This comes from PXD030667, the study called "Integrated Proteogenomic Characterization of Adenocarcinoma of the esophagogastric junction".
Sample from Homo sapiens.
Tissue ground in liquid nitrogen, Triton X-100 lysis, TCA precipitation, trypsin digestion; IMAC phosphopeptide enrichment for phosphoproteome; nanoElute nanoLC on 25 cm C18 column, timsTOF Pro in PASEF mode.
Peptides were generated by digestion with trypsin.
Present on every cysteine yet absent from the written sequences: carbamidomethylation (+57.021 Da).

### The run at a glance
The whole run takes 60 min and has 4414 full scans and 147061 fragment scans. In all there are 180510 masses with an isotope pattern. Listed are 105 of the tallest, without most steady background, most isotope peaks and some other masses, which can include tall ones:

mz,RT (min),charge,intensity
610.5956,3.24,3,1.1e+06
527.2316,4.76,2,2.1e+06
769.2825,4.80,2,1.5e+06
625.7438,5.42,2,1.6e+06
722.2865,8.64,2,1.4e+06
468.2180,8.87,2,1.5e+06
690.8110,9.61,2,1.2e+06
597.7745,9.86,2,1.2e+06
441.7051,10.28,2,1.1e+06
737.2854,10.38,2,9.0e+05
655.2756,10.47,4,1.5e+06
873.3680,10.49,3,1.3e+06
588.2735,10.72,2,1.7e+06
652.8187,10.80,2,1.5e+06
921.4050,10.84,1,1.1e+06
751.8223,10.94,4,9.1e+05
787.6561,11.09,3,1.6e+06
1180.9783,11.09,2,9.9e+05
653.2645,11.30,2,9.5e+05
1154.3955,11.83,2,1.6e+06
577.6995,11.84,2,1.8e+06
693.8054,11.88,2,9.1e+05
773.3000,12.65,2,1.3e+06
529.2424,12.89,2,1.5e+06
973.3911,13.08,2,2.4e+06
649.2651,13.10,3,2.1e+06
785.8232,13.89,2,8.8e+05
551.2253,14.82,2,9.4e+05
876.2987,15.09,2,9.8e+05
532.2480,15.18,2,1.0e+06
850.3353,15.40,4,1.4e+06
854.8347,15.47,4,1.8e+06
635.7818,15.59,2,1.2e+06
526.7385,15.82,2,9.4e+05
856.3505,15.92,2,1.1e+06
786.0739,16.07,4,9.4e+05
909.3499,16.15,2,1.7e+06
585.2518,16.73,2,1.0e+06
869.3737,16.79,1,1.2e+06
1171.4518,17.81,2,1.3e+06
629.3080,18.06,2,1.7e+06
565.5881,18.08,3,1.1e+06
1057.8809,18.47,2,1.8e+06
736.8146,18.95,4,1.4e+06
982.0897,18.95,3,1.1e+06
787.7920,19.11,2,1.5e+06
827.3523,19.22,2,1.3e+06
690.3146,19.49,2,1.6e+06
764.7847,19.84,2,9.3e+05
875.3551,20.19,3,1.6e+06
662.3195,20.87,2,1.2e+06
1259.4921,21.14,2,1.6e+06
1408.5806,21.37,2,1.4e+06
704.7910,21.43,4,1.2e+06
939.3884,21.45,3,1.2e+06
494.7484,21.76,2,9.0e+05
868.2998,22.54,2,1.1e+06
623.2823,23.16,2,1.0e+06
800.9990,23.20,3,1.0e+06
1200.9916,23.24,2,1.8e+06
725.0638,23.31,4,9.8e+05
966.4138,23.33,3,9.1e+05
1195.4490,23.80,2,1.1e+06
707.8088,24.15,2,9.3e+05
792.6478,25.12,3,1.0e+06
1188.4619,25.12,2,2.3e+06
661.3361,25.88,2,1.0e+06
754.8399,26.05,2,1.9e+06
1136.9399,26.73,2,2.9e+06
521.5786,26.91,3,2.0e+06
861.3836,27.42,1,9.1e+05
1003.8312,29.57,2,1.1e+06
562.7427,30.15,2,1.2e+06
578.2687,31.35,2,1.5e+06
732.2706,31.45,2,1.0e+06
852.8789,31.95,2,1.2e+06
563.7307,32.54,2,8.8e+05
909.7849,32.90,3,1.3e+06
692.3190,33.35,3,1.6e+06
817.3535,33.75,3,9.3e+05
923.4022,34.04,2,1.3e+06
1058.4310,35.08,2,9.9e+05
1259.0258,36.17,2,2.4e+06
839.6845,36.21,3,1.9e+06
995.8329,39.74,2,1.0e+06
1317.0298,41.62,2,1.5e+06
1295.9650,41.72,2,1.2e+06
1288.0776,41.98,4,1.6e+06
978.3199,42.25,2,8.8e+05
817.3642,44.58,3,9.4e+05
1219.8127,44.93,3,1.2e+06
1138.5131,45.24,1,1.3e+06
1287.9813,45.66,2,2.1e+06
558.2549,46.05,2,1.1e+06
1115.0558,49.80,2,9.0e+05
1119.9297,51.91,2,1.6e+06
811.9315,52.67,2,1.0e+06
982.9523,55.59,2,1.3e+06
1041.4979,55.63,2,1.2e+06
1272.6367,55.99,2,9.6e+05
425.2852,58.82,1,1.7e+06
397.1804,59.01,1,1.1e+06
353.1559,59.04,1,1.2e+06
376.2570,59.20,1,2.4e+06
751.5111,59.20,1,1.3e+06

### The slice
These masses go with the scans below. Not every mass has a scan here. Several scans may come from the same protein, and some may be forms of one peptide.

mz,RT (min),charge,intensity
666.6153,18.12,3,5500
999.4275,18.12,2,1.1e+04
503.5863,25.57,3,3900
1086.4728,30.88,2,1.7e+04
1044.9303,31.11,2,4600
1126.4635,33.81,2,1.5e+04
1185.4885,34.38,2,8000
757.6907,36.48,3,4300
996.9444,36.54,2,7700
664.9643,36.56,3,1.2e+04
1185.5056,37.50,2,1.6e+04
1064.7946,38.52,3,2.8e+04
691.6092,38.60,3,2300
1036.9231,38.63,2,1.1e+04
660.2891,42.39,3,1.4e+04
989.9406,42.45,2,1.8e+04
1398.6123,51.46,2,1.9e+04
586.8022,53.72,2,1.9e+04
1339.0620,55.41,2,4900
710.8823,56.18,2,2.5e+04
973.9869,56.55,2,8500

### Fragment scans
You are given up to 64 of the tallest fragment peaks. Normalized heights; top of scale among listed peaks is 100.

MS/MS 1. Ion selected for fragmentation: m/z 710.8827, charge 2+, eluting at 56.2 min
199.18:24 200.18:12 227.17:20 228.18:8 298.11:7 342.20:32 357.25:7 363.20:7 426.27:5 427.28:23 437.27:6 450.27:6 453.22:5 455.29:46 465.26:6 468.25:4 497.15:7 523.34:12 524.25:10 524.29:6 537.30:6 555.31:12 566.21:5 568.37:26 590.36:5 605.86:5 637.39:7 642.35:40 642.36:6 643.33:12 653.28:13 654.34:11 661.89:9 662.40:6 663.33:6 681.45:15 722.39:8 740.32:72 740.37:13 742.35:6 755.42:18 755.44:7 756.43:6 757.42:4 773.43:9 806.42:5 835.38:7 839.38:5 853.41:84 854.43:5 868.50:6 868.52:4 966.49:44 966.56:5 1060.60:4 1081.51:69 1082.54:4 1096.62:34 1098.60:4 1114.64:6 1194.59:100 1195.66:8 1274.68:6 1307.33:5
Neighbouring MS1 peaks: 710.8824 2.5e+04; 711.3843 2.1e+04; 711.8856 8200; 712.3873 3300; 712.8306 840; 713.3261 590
Annotation: 357.25 = y3+ +PIK | 524.25 = y4+ +S(ph) | 653.28 = y5+ +E | 740.32 = y6+ +S | 853.41 = y7+ +I | 966.49 = y8+ +L | 1081.51 = y9+ +D | 1194.59 = y10+ +L | 654.34 = y11++ +I | 227.17 = b2+ +II | 455.29 = b4+ +LD | 568.37 = b5+ +L | 681.45 = b6+ +I | 1274.68 = b11+ | 426.27 = y4-H3PO4+ | 555.31 = y5-H3PO4+ | 642.35 = y6-H3PO4+ | 755.44 = y7-H3PO4+ | 835.38 = y7-H2O+ | 868.52 = y8-H3PO4+ | 1096.62 = y10-H3PO4+ | 437.27 = b4-H2O+ | 966.56 = b9-H3PO4+ | 199.18 = a2+ | 342.20 = internal ILD
Leading candidate: IILDLISES(ph)PIK (confidence 0.99)
From: Heterogeneous nuclear ribonucleoprotein K (HNRNPK, P61978)

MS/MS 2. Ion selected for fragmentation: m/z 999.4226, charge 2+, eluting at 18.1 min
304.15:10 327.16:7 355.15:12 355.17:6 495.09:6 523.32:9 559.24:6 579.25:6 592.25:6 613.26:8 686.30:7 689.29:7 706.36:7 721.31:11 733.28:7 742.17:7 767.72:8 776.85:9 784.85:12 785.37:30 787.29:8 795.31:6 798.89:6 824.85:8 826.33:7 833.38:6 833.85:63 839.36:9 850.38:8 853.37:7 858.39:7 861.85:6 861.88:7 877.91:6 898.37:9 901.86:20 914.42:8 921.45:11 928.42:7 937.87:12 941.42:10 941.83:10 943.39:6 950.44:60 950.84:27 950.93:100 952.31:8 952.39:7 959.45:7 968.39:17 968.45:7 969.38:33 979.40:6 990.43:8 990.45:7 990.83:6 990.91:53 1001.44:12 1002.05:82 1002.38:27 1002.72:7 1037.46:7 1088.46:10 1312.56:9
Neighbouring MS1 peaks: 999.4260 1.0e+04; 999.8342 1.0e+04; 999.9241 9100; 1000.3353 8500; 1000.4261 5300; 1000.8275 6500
Annotation: 706.36 = y6+ | 921.45 = y8+ +NT | 1088.46 = y9+ +S(ph) | 613.26 = y10++ +H | 1312.56 = y11+ +S | 833.85 = y14++ +PEQ | 898.37 = y15++ +E | 686.30 = b6+ | 824.85 = y14-H2O++ | 979.40 = b9-H3PO4+ | 304.15 = a3+ | 950.44 = precursor-H3PO4++ | 990.43 = precursor-H2O++ | 990.91 = precursor-NH3++ | 579.25 = internal PEQSH
Leading candidate: TTEPEQSHS(ph)NTSTLTER (confidence 0.80)
From: Ral GTPase-activating protein subunit alpha-1 (RALGAPA1, Q6GYQ0), if the peptide is right

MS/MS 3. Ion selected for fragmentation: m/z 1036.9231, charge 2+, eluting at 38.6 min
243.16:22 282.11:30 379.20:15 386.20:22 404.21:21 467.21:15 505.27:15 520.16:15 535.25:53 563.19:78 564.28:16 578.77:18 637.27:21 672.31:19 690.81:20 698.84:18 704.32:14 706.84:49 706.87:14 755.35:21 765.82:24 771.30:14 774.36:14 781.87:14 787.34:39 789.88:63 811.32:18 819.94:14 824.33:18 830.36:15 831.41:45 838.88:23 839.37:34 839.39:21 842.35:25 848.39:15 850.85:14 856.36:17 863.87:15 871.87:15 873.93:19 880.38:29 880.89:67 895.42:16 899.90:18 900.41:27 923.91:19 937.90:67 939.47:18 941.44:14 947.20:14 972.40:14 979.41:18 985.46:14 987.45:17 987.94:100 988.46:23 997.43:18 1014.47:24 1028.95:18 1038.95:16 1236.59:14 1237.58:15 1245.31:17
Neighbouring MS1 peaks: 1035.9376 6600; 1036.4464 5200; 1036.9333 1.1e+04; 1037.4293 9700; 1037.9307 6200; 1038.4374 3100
Annotation: 404.21 = y3+ +EQK | 535.25 = y4+ +M | 672.31 = y5+ +H | 787.34 = y6+ +D | 900.41 = y7+ +I | 1014.47 = y8+ +N | 564.28 = y9++ +L | 706.84 = y12++ +PST | 838.88 = y14++ +PS(ph) | 386.20 = y3-H2O+ | 997.43 = y8-NH3+ | 789.88 = y14-H3PO4++ | 830.36 = y14-NH3++ | 880.38 = y15-H2O++ | 880.89 = y15-NH3++ | 563.19 = b5-H3PO4+ | 850.85 = b15-H3PO4++ | 987.94 = precursor-H3PO4++
Leading candidate: S(ph)QTPS(ph)PSTLNIDHMEQK (confidence 0.70); alternatively SQT(ph)PS(ph)PSTLNIDHMEQK (confidence 0.25)
The doubt is over which residue is modified.
From: Ral GTPase-activating protein subunit alpha-1 (RALGAPA1, Q6GYQ0)

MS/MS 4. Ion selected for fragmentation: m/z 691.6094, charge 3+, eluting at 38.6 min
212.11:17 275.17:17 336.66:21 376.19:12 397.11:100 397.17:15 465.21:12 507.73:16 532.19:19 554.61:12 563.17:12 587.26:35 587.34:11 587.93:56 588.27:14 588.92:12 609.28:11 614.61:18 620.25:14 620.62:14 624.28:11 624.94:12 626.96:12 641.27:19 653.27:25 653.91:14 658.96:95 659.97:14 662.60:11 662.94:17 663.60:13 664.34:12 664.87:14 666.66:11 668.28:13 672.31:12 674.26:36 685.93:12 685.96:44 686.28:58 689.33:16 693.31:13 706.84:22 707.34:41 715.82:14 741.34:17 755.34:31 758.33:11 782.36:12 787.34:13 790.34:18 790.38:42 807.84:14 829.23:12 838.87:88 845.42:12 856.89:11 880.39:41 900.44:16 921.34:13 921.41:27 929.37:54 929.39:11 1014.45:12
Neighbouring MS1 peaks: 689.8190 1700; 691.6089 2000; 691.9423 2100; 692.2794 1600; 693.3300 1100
Annotation: 275.17 = y2+ +QK | 672.31 = y5+ +HME | 336.66 = y5++ | 787.34 = y6+ +D | 900.44 = y7+ +I | 1014.45 = y8+ +N | 507.73 = y8++ | 706.84 = y12++ | 790.34 = y13++ +S(ph) | 838.87 = y14++ +P | 929.37 = y15++ +T(ph) | 662.60 = y16+++ +Q | 397.11 = b3+ +SQT(ph) | 741.34 = y13-H3PO4++ | 880.39 = y15-H3PO4++ | 658.96 = precursor-H3PO4+++ | 685.93 = precursor-NH3+++ | 662.94 = y16+++ iso1
Leading candidate: SQT(ph)PS(ph)PSTLNIDHMEQK (confidence 0.90)
From: Ral GTPase-activating protein subunit alpha-1 (RALGAPA1, Q6GYQ0)

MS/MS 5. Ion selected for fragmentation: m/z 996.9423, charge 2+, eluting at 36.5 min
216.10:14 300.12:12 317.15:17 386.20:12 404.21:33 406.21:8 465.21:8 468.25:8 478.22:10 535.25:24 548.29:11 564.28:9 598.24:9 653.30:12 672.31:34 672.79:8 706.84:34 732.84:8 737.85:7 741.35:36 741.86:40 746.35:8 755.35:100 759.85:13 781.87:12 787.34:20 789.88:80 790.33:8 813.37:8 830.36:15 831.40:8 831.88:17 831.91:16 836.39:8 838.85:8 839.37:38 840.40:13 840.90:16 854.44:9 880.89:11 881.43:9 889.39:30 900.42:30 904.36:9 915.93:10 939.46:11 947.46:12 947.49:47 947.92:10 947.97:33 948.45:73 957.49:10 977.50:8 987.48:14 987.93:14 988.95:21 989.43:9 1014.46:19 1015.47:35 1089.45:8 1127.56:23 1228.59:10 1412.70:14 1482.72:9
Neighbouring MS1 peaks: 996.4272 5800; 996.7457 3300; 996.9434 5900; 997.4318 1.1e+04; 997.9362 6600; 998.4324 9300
Against scan 4, this peptide measures about 79.94 Da lighter. The peaks in common include scan 4's y5+, y6+, y7+, y8+, y12++ and y13++. Shifted by that mass, divided by the ion's charge: scan 4's y15++ to 889.39.
Annotation: 404.21 = y3+ +EQK | 535.25 = y4+ +M | 672.31 = y5+ +H | 787.34 = y6+ +D | 900.42 = y7+ +I | 1014.46 = y8+ +N | 1127.56 = y9+ +L | 564.28 = y9++ | 1228.59 = y10+ +T | 1412.70 = y12+ +PS | 706.84 = y12++ | 790.33 = y13++ +S(ph) | 889.39 = y15++ +TP | 216.10 = b2+ +SQ | 317.15 = b3+ +T | 386.20 = y3-H2O+ | 741.35 = y13-H3PO4++ | 789.88 = y14-H3PO4++ | 830.36 = y14-NH3++ | 840.40 = y15-H3PO4++ | 880.89 = y15-NH3++ | 300.12 = b3-NH3+ | 881.43 = b9-H3PO4+ | 746.35 = b14-H3PO4++ | 987.93 = precursor-H2O++ | 741.86 = y13-H3PO4++ iso1 | 840.90 = y15-H3PO4++ iso1
Leading candidate: SQTPS(ph)PSTLNIDHMEQK (confidence 0.99)
From: Ral GTPase-activating protein subunit alpha-1 (RALGAPA1, Q6GYQ0)

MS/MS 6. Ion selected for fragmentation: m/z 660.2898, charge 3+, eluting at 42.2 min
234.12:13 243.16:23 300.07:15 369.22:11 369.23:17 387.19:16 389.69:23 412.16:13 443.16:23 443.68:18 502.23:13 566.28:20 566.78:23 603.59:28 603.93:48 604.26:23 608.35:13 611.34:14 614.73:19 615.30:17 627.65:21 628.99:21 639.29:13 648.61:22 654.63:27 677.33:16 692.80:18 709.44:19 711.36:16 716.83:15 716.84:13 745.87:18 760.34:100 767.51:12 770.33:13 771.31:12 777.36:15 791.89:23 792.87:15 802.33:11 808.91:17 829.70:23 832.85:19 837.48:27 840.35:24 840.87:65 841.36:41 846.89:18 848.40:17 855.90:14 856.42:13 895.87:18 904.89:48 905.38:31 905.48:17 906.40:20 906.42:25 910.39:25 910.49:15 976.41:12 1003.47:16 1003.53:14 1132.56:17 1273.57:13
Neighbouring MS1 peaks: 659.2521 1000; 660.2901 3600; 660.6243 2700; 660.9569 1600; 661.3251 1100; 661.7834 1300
Annotation: 369.22 = y3+ +PPR | 777.36 = y7+ | 906.42 = y8+ +E | 1003.47 = y9+ +P | 502.23 = y9++ | 566.28 = y10++ +K | 716.84 = y12++ +DW | 760.34 = y13++ +S | 840.35 = y14++ +C | 904.89 = y15++ +E | 603.59 = y15+++ | 976.41 = b8+ | 1273.57 = b11+ +PEA | 608.35 = y6-H3PO4+ | 905.48 = y9-H3PO4+ | 711.36 = y13-H3PO4++ | 855.90 = y15-H3PO4++ | 895.87 = y15-H2O++ | 627.65 = precursor-H3PO4+++ | 654.63 = precursor-NH3+++ | 566.78 = y10++ iso1
Leading candidate: GLECSDWKPEAGLS(ph)PPR (confidence 0.99)
From: Transcription elongation factor A protein 3 (TCEA3, O75764)

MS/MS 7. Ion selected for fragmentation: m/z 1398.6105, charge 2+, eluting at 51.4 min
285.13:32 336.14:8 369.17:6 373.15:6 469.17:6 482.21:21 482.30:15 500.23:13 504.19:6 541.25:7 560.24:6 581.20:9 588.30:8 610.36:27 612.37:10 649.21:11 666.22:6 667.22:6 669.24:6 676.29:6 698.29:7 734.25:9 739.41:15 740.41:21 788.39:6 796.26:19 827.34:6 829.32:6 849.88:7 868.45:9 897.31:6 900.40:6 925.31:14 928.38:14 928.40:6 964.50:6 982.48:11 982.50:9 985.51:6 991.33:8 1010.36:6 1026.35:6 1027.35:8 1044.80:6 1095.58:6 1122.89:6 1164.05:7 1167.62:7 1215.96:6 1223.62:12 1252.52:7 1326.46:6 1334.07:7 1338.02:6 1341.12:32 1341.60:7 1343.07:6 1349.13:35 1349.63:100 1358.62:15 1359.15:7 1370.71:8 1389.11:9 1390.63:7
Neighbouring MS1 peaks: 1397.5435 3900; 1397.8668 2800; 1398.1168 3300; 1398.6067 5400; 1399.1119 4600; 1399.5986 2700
Annotation: 482.30 = y4+ | 610.36 = y5+ +Q | 739.41 = y6+ +E | 868.45 = y7+ +E | 982.50 = y8+ +N | 1095.58 = y9+ +L | 1223.62 = y11+ +GA | 1370.71 = y12+ +F | 285.13 = b2+ +HF | 500.23 = b4+ +SQ | 667.22 = b5+ +S(ph) | 796.26 = b6+ +E | 925.31 = b7+ +E | 1026.35 = b8+ +T | 1326.46 = b11+ +GNE | 964.50 = y8-H2O+ | 482.21 = b4-H2O+ | 649.21 = b5-H2O+ | 698.29 = b6-H3PO4+ | 827.34 = b7-H3PO4+ | 928.38 = b8-H3PO4+ | 897.31 = a7+ | 1349.13 = precursor-H3PO4++ | 1389.11 = precursor-H2O++ | 740.41 = y6+ iso1 | 1349.63 = precursor-H3PO4++ iso1
Leading candidate: HFSQS(ph)EETGNEVFGALNEEQPLPR picked at isotope +1 (confidence 0.70); alternatively HFS(ph)QSEETGNEVFGALNEEQPLPR picked at isotope +1 (confidence 0.25)
The doubt is over which residue is modified.
From: Ral GTPase-activating protein subunit alpha-1 (RALGAPA1, Q6GYQ0)

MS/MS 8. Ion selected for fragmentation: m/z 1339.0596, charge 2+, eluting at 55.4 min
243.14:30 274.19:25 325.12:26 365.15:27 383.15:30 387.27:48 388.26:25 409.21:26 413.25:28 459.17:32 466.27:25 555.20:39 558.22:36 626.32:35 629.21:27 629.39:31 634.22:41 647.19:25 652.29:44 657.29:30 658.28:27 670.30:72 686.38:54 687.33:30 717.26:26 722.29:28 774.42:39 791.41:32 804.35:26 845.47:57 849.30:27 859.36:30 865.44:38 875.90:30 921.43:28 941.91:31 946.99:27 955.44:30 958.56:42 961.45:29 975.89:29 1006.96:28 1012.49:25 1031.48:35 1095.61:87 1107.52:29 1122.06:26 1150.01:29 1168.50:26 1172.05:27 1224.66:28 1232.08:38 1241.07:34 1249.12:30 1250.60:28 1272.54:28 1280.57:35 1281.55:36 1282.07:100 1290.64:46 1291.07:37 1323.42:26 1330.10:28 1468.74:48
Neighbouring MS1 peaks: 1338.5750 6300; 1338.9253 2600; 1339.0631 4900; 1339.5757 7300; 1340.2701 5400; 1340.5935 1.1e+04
Annotation: 274.19 = y2+ +VR | 387.27 = y3+ +I | 629.39 = y5+ +IE | 845.47 = y7+ +TD | 958.56 = y8+ +L | 1095.61 = y9+ +H | 1224.66 = y10+ +E | 1468.74 = y12+ +DE | 791.41 = y13++ +I | 1323.42 = b11+ | 383.15 = b4-H2O+ | 670.30 = b7-H3PO4+
Leading candidate: EPSSSS(ph)LCS(ph)IDEEHLTDIEIVR picked at isotope +1 (confidence 0.25); alternatively EPSS(ph)SSLCS(ph)IDEEHLTDIEIVR picked at isotope +1 (confidence 0.20); alternatively EPSSS(ph)SLCS(ph)IDEEHLTDIEIVR picked at isotope +1 (confidence 0.15); alternatively EPS(ph)SSSLCS(ph)IDEEHLTDIEIVR picked at isotope +1 (confidence 0.10)
The doubt is over which residue is modified.
From: Ral GTPase-activating protein subunit alpha-1 (RALGAPA1, Q6GYQ0), if the peptide is right

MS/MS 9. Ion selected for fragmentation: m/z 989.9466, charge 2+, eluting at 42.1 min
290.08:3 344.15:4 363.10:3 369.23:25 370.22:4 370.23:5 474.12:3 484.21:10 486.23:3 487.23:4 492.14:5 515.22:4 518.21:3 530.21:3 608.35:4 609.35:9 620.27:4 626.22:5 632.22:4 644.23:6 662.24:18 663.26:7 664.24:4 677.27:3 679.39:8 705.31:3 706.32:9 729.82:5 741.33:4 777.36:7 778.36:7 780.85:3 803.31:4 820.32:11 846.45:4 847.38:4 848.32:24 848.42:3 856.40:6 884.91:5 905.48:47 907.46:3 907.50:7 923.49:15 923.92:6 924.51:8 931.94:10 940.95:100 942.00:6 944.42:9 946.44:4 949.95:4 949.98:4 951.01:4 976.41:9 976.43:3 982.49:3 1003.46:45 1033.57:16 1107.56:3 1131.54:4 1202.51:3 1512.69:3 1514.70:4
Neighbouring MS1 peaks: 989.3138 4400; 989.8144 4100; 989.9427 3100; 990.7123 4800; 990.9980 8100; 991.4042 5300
Same neutral mass as scan 6, at another charge and at about the same time. Recurring here: that scan's b8+, y3+, y7+ and y9+.
Annotation: 369.23 = y3+ +PPR | 706.32 = y6+ +GLS(ph) | 777.36 = y7+ +A | 1003.46 = y9+ +PE | 1131.54 = y10+ +K | 662.24 = b6+ | 848.32 = b7+ +W | 976.41 = b8+ +K | 1202.51 = b10+ +PE | 518.21 = y4-H2O+ | 608.35 = y6-H3PO4+ | 679.39 = y7-H3PO4+ | 905.48 = y9-H3PO4+ | 1033.57 = y10-H3PO4+ | 644.23 = b6-H2O+ | 1512.69 = b14-H3PO4+ | 820.32 = a7+ | 940.95 = precursor-H3PO4++ | 363.10 = internal CSD
Leading candidate: GLECSDWKPEAGLS(ph)PPR (confidence 0.90)
From: Transcription elongation factor A protein 3 (TCEA3, O75764)

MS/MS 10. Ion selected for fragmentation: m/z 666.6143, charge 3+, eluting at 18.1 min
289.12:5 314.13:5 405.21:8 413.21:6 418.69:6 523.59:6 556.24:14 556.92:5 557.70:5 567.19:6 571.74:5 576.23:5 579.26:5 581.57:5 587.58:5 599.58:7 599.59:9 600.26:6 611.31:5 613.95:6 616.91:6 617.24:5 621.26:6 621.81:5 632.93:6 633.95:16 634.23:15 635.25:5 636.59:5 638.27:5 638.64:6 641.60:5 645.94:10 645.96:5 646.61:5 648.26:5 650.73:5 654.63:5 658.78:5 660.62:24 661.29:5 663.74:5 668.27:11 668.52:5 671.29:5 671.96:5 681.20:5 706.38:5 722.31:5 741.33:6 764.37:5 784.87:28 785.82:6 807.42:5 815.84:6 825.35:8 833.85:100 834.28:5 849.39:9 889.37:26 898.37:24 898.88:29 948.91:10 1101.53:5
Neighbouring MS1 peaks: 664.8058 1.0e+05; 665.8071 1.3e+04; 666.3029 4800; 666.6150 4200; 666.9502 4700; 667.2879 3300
Annotation: 405.21 = y3+ +TER | 706.38 = y6+ +STL | 807.42 = y7+ +T | 833.85 = y14++ | 898.37 = y15++ +E | 948.91 = y16++ +T | 648.26 = y11-NH3++ | 784.87 = y14-H3PO4++ | 825.35 = y14-NH3++ | 849.39 = y15-H3PO4++ | 889.37 = y15-H2O++ | 314.13 = b3-H2O+ | 633.95 = precursor-H3PO4+++ | 660.62 = precursor-H2O+++ | 898.88 = y15++ iso1
Leading candidate: TTEPEQSHS(ph)NTSTLTER (confidence 0.50); alternatively TTEPEQS(ph)HSNTSTLTER (confidence 0.30); alternatively TTEPEQSHSNT(ph)STLTER (confidence 0.05)
The doubt is over which residue is modified.
From: Ral GTPase-activating protein subunit alpha-1 (RALGAPA1, Q6GYQ0)

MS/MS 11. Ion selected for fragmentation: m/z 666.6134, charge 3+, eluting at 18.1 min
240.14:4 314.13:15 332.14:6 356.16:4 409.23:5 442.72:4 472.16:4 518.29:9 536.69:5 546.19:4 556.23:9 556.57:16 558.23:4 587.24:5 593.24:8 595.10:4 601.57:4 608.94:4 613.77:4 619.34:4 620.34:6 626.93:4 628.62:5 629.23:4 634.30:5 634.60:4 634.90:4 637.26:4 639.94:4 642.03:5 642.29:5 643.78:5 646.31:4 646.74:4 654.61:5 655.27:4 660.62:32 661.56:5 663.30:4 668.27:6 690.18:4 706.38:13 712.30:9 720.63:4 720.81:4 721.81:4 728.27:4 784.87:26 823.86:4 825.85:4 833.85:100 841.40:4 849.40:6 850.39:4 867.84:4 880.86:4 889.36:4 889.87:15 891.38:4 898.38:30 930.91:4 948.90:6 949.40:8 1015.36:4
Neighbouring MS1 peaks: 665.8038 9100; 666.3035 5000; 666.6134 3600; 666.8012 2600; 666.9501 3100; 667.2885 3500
Annotation: 518.29 = y4+ | 619.34 = y5+ +T | 706.38 = y6+ +S | 720.81 = y12++ | 833.85 = y14++ +PE | 898.38 = y15++ +E | 948.90 = y16++ +T | 558.23 = b5+ | 646.74 = b11++ | 712.30 = y12-NH3++ | 784.87 = y14-H3PO4++ | 849.40 = y15-H3PO4++ | 889.36 = y15-H2O++ | 889.87 = y15-NH3++ | 314.13 = b3-H2O+ | 660.62 = precursor-H2O+++ | 949.40 = y16++ iso1
Leading candidate: TTEPEQSHS(ph)NTSTLTER (confidence 0.35); alternatively TTEPEQSHSNT(ph)STLTER (confidence 0.25); alternatively TTEPEQS(ph)HSNTSTLTER (confidence 0.25)
The doubt is over which residue is modified.
From: Ral GTPase-activating protein subunit alpha-1 (RALGAPA1, Q6GYQ0)

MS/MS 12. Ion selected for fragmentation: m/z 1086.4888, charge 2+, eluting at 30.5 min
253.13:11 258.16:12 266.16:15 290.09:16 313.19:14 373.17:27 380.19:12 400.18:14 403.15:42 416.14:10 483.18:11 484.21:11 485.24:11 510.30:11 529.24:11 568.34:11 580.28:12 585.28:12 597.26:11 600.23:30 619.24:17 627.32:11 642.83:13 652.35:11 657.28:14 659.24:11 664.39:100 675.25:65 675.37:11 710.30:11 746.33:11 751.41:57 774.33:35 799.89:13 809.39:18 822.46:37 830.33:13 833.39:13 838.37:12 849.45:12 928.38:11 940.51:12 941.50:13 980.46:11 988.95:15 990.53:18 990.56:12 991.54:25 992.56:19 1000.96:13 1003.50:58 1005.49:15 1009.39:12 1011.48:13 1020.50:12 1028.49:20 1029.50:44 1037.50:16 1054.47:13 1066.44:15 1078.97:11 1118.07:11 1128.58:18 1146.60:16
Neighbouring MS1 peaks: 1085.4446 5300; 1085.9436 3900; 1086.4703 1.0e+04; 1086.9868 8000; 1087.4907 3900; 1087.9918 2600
Annotation: 510.30 = y4+ | 664.39 = y6+ +PG | 751.41 = y7+ +S | 822.46 = y8+ +A | 990.56 = y10+ +PA | 657.28 = b7+ | 1146.60 = y12-H3PO4+ | 1037.50 = precursor-H3PO4++ | 400.18 = internal QDGV
Leading candidate: GDDLGAQDGVSS(ph)PAASPGHVVR (confidence 0.70); alternatively GDDLGAQDGVS(ph)SPAASPGHVVR (confidence 0.20)
The doubt is over which residue is modified.
From: Cerebellar degeneration-related protein 2-like (CDR2L, Q86X02)

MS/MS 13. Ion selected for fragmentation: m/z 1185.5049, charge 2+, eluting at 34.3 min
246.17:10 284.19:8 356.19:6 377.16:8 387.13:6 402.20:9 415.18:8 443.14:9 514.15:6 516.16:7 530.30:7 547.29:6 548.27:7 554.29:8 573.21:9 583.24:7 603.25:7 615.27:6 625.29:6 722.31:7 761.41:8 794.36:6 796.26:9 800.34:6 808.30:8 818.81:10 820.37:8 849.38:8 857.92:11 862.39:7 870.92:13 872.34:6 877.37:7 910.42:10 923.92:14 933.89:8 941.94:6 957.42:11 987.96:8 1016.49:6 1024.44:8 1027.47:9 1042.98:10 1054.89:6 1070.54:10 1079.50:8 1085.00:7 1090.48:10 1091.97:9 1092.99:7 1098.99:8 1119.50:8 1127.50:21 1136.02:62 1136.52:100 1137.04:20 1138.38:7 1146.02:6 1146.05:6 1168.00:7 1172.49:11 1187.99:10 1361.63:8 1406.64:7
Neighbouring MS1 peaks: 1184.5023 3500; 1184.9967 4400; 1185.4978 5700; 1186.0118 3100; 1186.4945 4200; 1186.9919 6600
Annotation: 530.30 = y4+ | 1361.63 = y12+ | 1090.48 = y19-H2O++ | 910.42 = b9-H3PO4+ | 1136.02 = precursor-H3PO4++ | 1136.52 = precursor-H3PO4++ iso1
Leading candidate: NGS(ph)YQGALHNASEEATEQNIR picked at isotope +1 (confidence 0.40); alternatively N(deam)GS(ph)YQGALHNASEEATEQNIR (confidence 0.05); alternatively NGSY(ph)QGALHNASEEATEQNIR picked at isotope +1 (confidence 0.05)
From: Ral GTPase-activating protein subunit alpha-1 (RALGAPA1, Q6GYQ0), if the peptide is right

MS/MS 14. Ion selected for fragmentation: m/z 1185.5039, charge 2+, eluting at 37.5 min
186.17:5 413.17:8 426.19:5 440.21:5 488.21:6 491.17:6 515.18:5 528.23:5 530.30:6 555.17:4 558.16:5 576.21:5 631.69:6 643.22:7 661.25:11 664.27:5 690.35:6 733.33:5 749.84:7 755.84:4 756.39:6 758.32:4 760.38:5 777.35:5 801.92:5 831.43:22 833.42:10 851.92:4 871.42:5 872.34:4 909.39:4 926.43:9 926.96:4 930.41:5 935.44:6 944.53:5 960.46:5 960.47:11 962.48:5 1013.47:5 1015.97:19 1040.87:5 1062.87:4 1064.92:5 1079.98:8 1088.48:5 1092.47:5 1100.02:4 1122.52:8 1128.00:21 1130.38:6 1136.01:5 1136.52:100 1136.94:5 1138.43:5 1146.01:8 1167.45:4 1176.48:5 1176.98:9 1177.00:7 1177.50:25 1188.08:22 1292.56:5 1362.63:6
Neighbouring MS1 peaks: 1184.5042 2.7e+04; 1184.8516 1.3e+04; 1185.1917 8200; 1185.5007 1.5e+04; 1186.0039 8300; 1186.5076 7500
Annotation: 530.30 = y4+ | 760.38 = y6+ +TE | 831.43 = y7+ +A | 960.47 = y8+ +E | 749.84 = y13++ | 1015.97 = y18++ | 1128.00 = y20++ +GS(ph) | 661.25 = b7-H3PO4+ | 1136.52 = precursor-H3PO4++ | 1176.48 = precursor-H2O++ | 1176.98 = precursor-NH3++
Leading candidate: N(deam)GS(ph)YQGALHNASEEATEQNIR (confidence 0.75)
From: Ral GTPase-activating protein subunit alpha-1 (RALGAPA1, Q6GYQ0), if the peptide is right

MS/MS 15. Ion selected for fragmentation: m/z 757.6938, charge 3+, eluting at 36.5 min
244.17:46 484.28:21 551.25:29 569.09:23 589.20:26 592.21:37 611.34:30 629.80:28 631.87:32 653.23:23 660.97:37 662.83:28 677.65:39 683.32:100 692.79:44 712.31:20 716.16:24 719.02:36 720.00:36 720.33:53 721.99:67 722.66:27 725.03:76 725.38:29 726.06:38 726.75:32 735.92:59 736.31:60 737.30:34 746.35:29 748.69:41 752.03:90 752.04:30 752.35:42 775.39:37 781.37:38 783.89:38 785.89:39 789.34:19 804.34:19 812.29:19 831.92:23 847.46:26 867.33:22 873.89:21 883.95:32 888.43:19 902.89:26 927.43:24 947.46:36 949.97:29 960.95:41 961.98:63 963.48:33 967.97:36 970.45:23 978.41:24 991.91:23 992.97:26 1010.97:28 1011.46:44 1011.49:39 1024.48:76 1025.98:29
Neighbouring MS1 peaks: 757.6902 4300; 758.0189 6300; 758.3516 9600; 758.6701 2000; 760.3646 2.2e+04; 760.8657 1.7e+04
Annotation: 804.34 = y6+ | 662.83 = y11++ | 783.89 = y13++ +EL | 883.95 = y15++ +SL | 1010.97 = y17++ +S(ph)S | 720.00 = y18+++ +H | 592.21 = b5+ | 551.25 = b10++ | 927.43 = b16++ | 775.39 = y13-NH3++ | 831.92 = y14-NH3++ | 961.98 = y17-H3PO4++ | 725.03 = precursor-H3PO4+++ | 752.03 = precursor-NH3+++ | 720.33 = y18+++ iso1 | 1011.46 = y17++ iso1
Leading candidate: LHS(ph)SSLELGPRPLEQENER (confidence 0.45); alternatively LHSS(ph)SLELGPRPLEQENER (confidence 0.40); alternatively LHSSS(ph)LELGPRPLEQENER (confidence 0.05)
The doubt is over which residue is modified.
From: Cerebellar degeneration-related protein 2-like (CDR2L, Q86X02)

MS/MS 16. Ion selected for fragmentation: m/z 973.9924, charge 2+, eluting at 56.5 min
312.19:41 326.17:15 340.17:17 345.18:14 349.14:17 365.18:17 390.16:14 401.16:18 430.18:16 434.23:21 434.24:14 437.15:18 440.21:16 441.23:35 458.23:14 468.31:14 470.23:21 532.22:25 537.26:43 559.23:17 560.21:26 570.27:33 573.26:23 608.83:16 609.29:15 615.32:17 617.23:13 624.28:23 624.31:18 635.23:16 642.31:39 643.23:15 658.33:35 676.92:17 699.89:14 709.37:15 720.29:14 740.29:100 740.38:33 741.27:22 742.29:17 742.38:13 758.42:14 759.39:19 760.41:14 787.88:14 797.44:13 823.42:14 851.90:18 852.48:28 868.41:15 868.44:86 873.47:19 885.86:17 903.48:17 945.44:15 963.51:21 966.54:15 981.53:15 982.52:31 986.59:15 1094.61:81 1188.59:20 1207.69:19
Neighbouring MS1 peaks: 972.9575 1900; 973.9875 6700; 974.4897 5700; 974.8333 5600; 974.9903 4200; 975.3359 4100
Annotation: 643.23 = y6+ | 740.29 = y7+ +P | 966.54 = b9+ | 1094.61 = b10+ +Q | 1207.69 = b11+ +L | 458.23 = y5-H2O+ | 642.31 = y7-H3PO4+
Leading candidate: IIPTLEEGLQLPS(ph)PTATS (confidence 0.45); alternatively IIPTLEEGLQLPSPT(ph)ATS (confidence 0.05)
The doubt is over which residue is modified.
From: Heterogeneous nuclear ribonucleoprotein K (HNRNPK, P61978), if the peptide is right

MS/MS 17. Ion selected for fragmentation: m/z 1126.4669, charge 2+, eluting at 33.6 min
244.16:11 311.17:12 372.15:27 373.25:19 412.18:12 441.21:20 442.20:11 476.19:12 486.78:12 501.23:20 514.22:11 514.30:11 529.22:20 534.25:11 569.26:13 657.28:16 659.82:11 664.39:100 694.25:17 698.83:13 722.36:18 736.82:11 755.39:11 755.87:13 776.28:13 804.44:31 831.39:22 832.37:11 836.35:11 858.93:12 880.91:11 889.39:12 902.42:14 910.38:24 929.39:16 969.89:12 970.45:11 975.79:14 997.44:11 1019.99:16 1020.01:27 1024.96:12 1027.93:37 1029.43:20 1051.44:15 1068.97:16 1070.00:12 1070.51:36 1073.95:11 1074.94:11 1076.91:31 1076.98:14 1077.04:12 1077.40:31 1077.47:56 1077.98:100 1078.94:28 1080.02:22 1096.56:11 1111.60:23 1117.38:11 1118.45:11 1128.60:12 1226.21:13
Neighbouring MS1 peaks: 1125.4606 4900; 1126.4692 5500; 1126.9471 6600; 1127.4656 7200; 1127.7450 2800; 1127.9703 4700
Annotation: 373.25 = y3+ +VVR | 664.39 = y6+ +PGH | 831.39 = y7+ +S(ph) | 902.42 = y8+ +A | 1070.51 = y10+ +PA | 529.22 = b6+ | 657.28 = b7+ +Q | 804.44 = y8-H3PO4+ | 910.38 = b10-H2O+ | 501.23 = a6+ | 1077.47 = precursor-H3PO4++ | 372.15 = internal GAQD
Leading candidate: GDDLGAQDGVSS(ph)PAAS(ph)PGHVVR (confidence 0.85)
From: Cerebellar degeneration-related protein 2-like (CDR2L, Q86X02)

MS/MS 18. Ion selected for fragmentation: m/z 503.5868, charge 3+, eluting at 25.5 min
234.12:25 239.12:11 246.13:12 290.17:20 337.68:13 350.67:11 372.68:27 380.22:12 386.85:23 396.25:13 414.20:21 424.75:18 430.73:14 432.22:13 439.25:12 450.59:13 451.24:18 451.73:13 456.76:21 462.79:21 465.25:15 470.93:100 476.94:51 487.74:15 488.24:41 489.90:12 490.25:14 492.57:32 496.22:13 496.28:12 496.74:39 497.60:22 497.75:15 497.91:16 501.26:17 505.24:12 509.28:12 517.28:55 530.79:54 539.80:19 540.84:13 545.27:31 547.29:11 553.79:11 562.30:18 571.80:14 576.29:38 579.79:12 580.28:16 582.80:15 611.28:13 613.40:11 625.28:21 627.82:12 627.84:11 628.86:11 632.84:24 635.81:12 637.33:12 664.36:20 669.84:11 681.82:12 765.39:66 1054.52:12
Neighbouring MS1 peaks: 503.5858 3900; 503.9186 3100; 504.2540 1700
Annotation: 517.28 = y4+ | 765.39 = y6+ +TF | 451.73 = y7++ +H | 372.68 = b5++ | 496.74 = b7++ +TF | 545.27 = b8++ +P | 625.28 = b9++ +C | 681.82 = b10++ +L | 627.84 = y10-H3PO4++ | 396.25 = b3-H3PO4+ | 414.20 = b6-H2O++ | 487.74 = b7-H2O++ | 488.24 = b7-NH3++ | 496.28 = b8-H3PO4++ | 576.29 = b9-H3PO4++ | 632.84 = b10-H3PO4++ | 470.93 = precursor-H3PO4+++ | 497.91 = precursor-NH3+++
Leading candidate: RRT(ph)IHTFPCLK (confidence 0.99)
From: Cerebellar degeneration-related protein 2-like (CDR2L, Q86X02)

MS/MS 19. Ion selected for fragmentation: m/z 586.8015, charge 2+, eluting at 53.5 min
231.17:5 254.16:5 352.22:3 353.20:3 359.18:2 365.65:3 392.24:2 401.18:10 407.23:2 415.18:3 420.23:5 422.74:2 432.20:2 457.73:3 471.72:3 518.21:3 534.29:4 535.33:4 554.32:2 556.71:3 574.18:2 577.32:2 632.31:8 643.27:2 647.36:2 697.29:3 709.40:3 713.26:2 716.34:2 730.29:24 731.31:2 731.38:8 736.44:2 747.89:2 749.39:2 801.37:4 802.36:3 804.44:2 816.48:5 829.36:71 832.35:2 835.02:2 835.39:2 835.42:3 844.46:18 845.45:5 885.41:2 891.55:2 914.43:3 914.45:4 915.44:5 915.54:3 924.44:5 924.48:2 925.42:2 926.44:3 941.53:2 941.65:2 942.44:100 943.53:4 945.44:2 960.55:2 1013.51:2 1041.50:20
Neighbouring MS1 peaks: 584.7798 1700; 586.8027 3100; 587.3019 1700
Annotation: 632.31 = y5+ | 845.45 = y7+ +RG | 924.48 = y8-H2O+
Leading candidate: MVPRGCLSPR (confidence 0.45)
From: Homeobox even-skipped homolog protein 1 (EVX1, P49640), if the peptide is right

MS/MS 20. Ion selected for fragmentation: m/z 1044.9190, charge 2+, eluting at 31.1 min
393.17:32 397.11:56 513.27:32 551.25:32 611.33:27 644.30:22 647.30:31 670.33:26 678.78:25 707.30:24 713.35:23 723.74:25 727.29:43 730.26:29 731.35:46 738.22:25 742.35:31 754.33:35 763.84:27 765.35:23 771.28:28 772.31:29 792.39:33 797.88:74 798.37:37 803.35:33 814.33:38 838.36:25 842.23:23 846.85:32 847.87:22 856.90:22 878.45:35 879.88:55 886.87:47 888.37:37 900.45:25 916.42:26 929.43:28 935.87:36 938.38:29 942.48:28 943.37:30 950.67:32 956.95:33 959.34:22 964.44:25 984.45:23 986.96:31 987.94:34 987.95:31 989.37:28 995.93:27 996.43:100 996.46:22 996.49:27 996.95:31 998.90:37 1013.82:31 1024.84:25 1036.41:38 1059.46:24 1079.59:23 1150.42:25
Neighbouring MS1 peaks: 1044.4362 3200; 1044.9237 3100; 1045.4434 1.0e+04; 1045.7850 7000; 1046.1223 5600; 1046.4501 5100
Annotation: 551.25 = y4+ | 803.35 = y6+ +DH | 916.42 = y7+ +I | 846.85 = y14++ | 397.11 = b3+ +S(ph)QT | 797.88 = y14-H3PO4++ | 838.36 = y14-NH3++ | 888.37 = y15-H2O++ | 995.93 = precursor-H3PO4++ | 1036.41 = precursor-NH3++
Leading candidate: S(ph)QTPSPST(ph)LNIDHM(ox)EQK (confidence 0.20); alternatively SQT(ph)PSPST(ph)LNIDHM(ox)EQK (confidence 0.20); alternatively S(ph)QTPSPS(ph)TLNIDHM(ox)EQK (confidence 0.15); alternatively S(ph)QTPS(ph)PSTLNIDHM(ox)EQK (confidence 0.15)
The doubt is over which residue is modified.
From: Ral GTPase-activating protein subunit alpha-1 (RALGAPA1, Q6GYQ0), if the peptide is right

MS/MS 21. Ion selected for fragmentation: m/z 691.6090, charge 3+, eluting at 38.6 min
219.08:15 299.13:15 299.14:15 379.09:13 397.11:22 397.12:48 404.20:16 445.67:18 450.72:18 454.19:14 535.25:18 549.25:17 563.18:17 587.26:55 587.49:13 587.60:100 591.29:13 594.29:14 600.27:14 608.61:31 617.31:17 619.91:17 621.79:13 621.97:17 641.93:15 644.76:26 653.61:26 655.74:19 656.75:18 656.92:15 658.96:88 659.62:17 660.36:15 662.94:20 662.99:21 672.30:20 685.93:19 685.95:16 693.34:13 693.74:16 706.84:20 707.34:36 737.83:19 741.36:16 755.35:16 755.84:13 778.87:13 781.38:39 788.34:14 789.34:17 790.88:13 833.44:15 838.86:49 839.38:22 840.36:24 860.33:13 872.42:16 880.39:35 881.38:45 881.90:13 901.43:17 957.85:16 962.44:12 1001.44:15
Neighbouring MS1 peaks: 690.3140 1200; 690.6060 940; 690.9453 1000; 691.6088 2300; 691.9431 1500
The same precursor as scan 4 and at about the same time. The peaks in common include that scan's b3+, y5+, y12++ and y14++.
Annotation: 404.20 = y3+ +EQK | 535.25 = y4+ +M | 672.30 = y5+ +H | 450.72 = y7++ +ID | 706.84 = y12++ | 838.86 = y14++ +PS(ph) | 397.12 = b3+ +SQT(ph) | 741.36 = y13-H3PO4++ | 880.39 = y15-H3PO4++ | 299.14 = b3-H3PO4+ | 379.09 = b3-H2O+ | 563.18 = b5-H3PO4+ | 658.96 = precursor-H3PO4+++ | 685.95 = precursor-NH3+++
Leading candidate: SQT(ph)PS(ph)PSTLNIDHMEQK (confidence 0.60); alternatively S(ph)QTPS(ph)PSTLNIDHMEQK (confidence 0.25)
The doubt is over which residue is modified.
From: Ral GTPase-activating protein subunit alpha-1 (RALGAPA1, Q6GYQ0)

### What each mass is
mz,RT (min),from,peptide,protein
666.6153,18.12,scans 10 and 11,TTEPEQSHS(ph)NTSTLTER (site uncertain),RALGAPA1
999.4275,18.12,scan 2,TTEPEQSHS(ph)NTSTLTER (uncertain),"RALGAPA1, if the peptide is right"
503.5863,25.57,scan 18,RRT(ph)IHTFPCLK,CDR2L
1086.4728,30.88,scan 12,GDDLGAQDGVSS(ph)PAASPGHVVR (site uncertain),CDR2L
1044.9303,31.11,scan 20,S(ph)QTPSPST(ph)LNIDHM(ox)EQK (only a guess),"RALGAPA1, if the peptide is right"
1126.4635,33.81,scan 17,GDDLGAQDGVSS(ph)PAAS(ph)PGHVVR,CDR2L
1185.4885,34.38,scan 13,NGS(ph)YQGALHNASEEATEQNIR picked at isotope +1 (only a guess),"RALGAPA1, if the peptide is right"
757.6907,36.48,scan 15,LHS(ph)SSLELGPRPLEQENER (site uncertain),CDR2L
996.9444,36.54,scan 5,SQTPS(ph)PSTLNIDHMEQK,RALGAPA1
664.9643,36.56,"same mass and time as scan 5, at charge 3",SQTPS(ph)PSTLNIDHMEQK,RALGAPA1
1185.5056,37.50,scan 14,N(deam)GS(ph)YQGALHNASEEATEQNIR (uncertain),"RALGAPA1, if the peptide is right"
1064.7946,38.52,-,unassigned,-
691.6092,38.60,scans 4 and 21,SQT(ph)PS(ph)PSTLNIDHMEQK,RALGAPA1
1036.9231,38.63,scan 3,S(ph)QTPS(ph)PSTLNIDHMEQK (site uncertain),RALGAPA1
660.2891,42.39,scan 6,GLECSDWKPEAGLS(ph)PPR,TCEA3
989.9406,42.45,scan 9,GLECSDWKPEAGLS(ph)PPR,TCEA3
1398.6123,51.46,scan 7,HFSQS(ph)EETGNEVFGALNEEQPLPR picked at isotope +1 (site uncertain),RALGAPA1
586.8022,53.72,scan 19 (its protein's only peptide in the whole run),MVPRGCLSPR (only a guess),"EVX1, if the peptide is right (rests on one peptide)"
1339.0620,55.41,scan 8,EPSSSS(ph)LCS(ph)IDEEHLTDIEIVR picked at isotope +1 (only a guess),"RALGAPA1, if the peptide is right"
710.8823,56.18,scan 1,IILDLISES(ph)PIK,HNRNPK
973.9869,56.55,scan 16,IIPTLEEGLQLPS(ph)PTATS (only a guess),"HNRNPK, if the peptide is right"

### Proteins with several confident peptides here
- Scans 3, 4, 5, 7, 10, 11 and 21: 3 peptides of Ral GTPase-activating protein subunit alpha-1 (RALGAPA1, Q6GYQ0). These scans cover residues 360-376, 771-794 and 1000-1016 of its 2036 residues. Scans 2, 8, 13, 14 and 20 may belong here too.
- Scans 12, 15, 17 and 18: 3 peptides of Cerebellar degeneration-related protein 2-like (CDR2L, Q86X02). These scans cover residues 152-162, 176-194 and 293-314 of its 465 residues.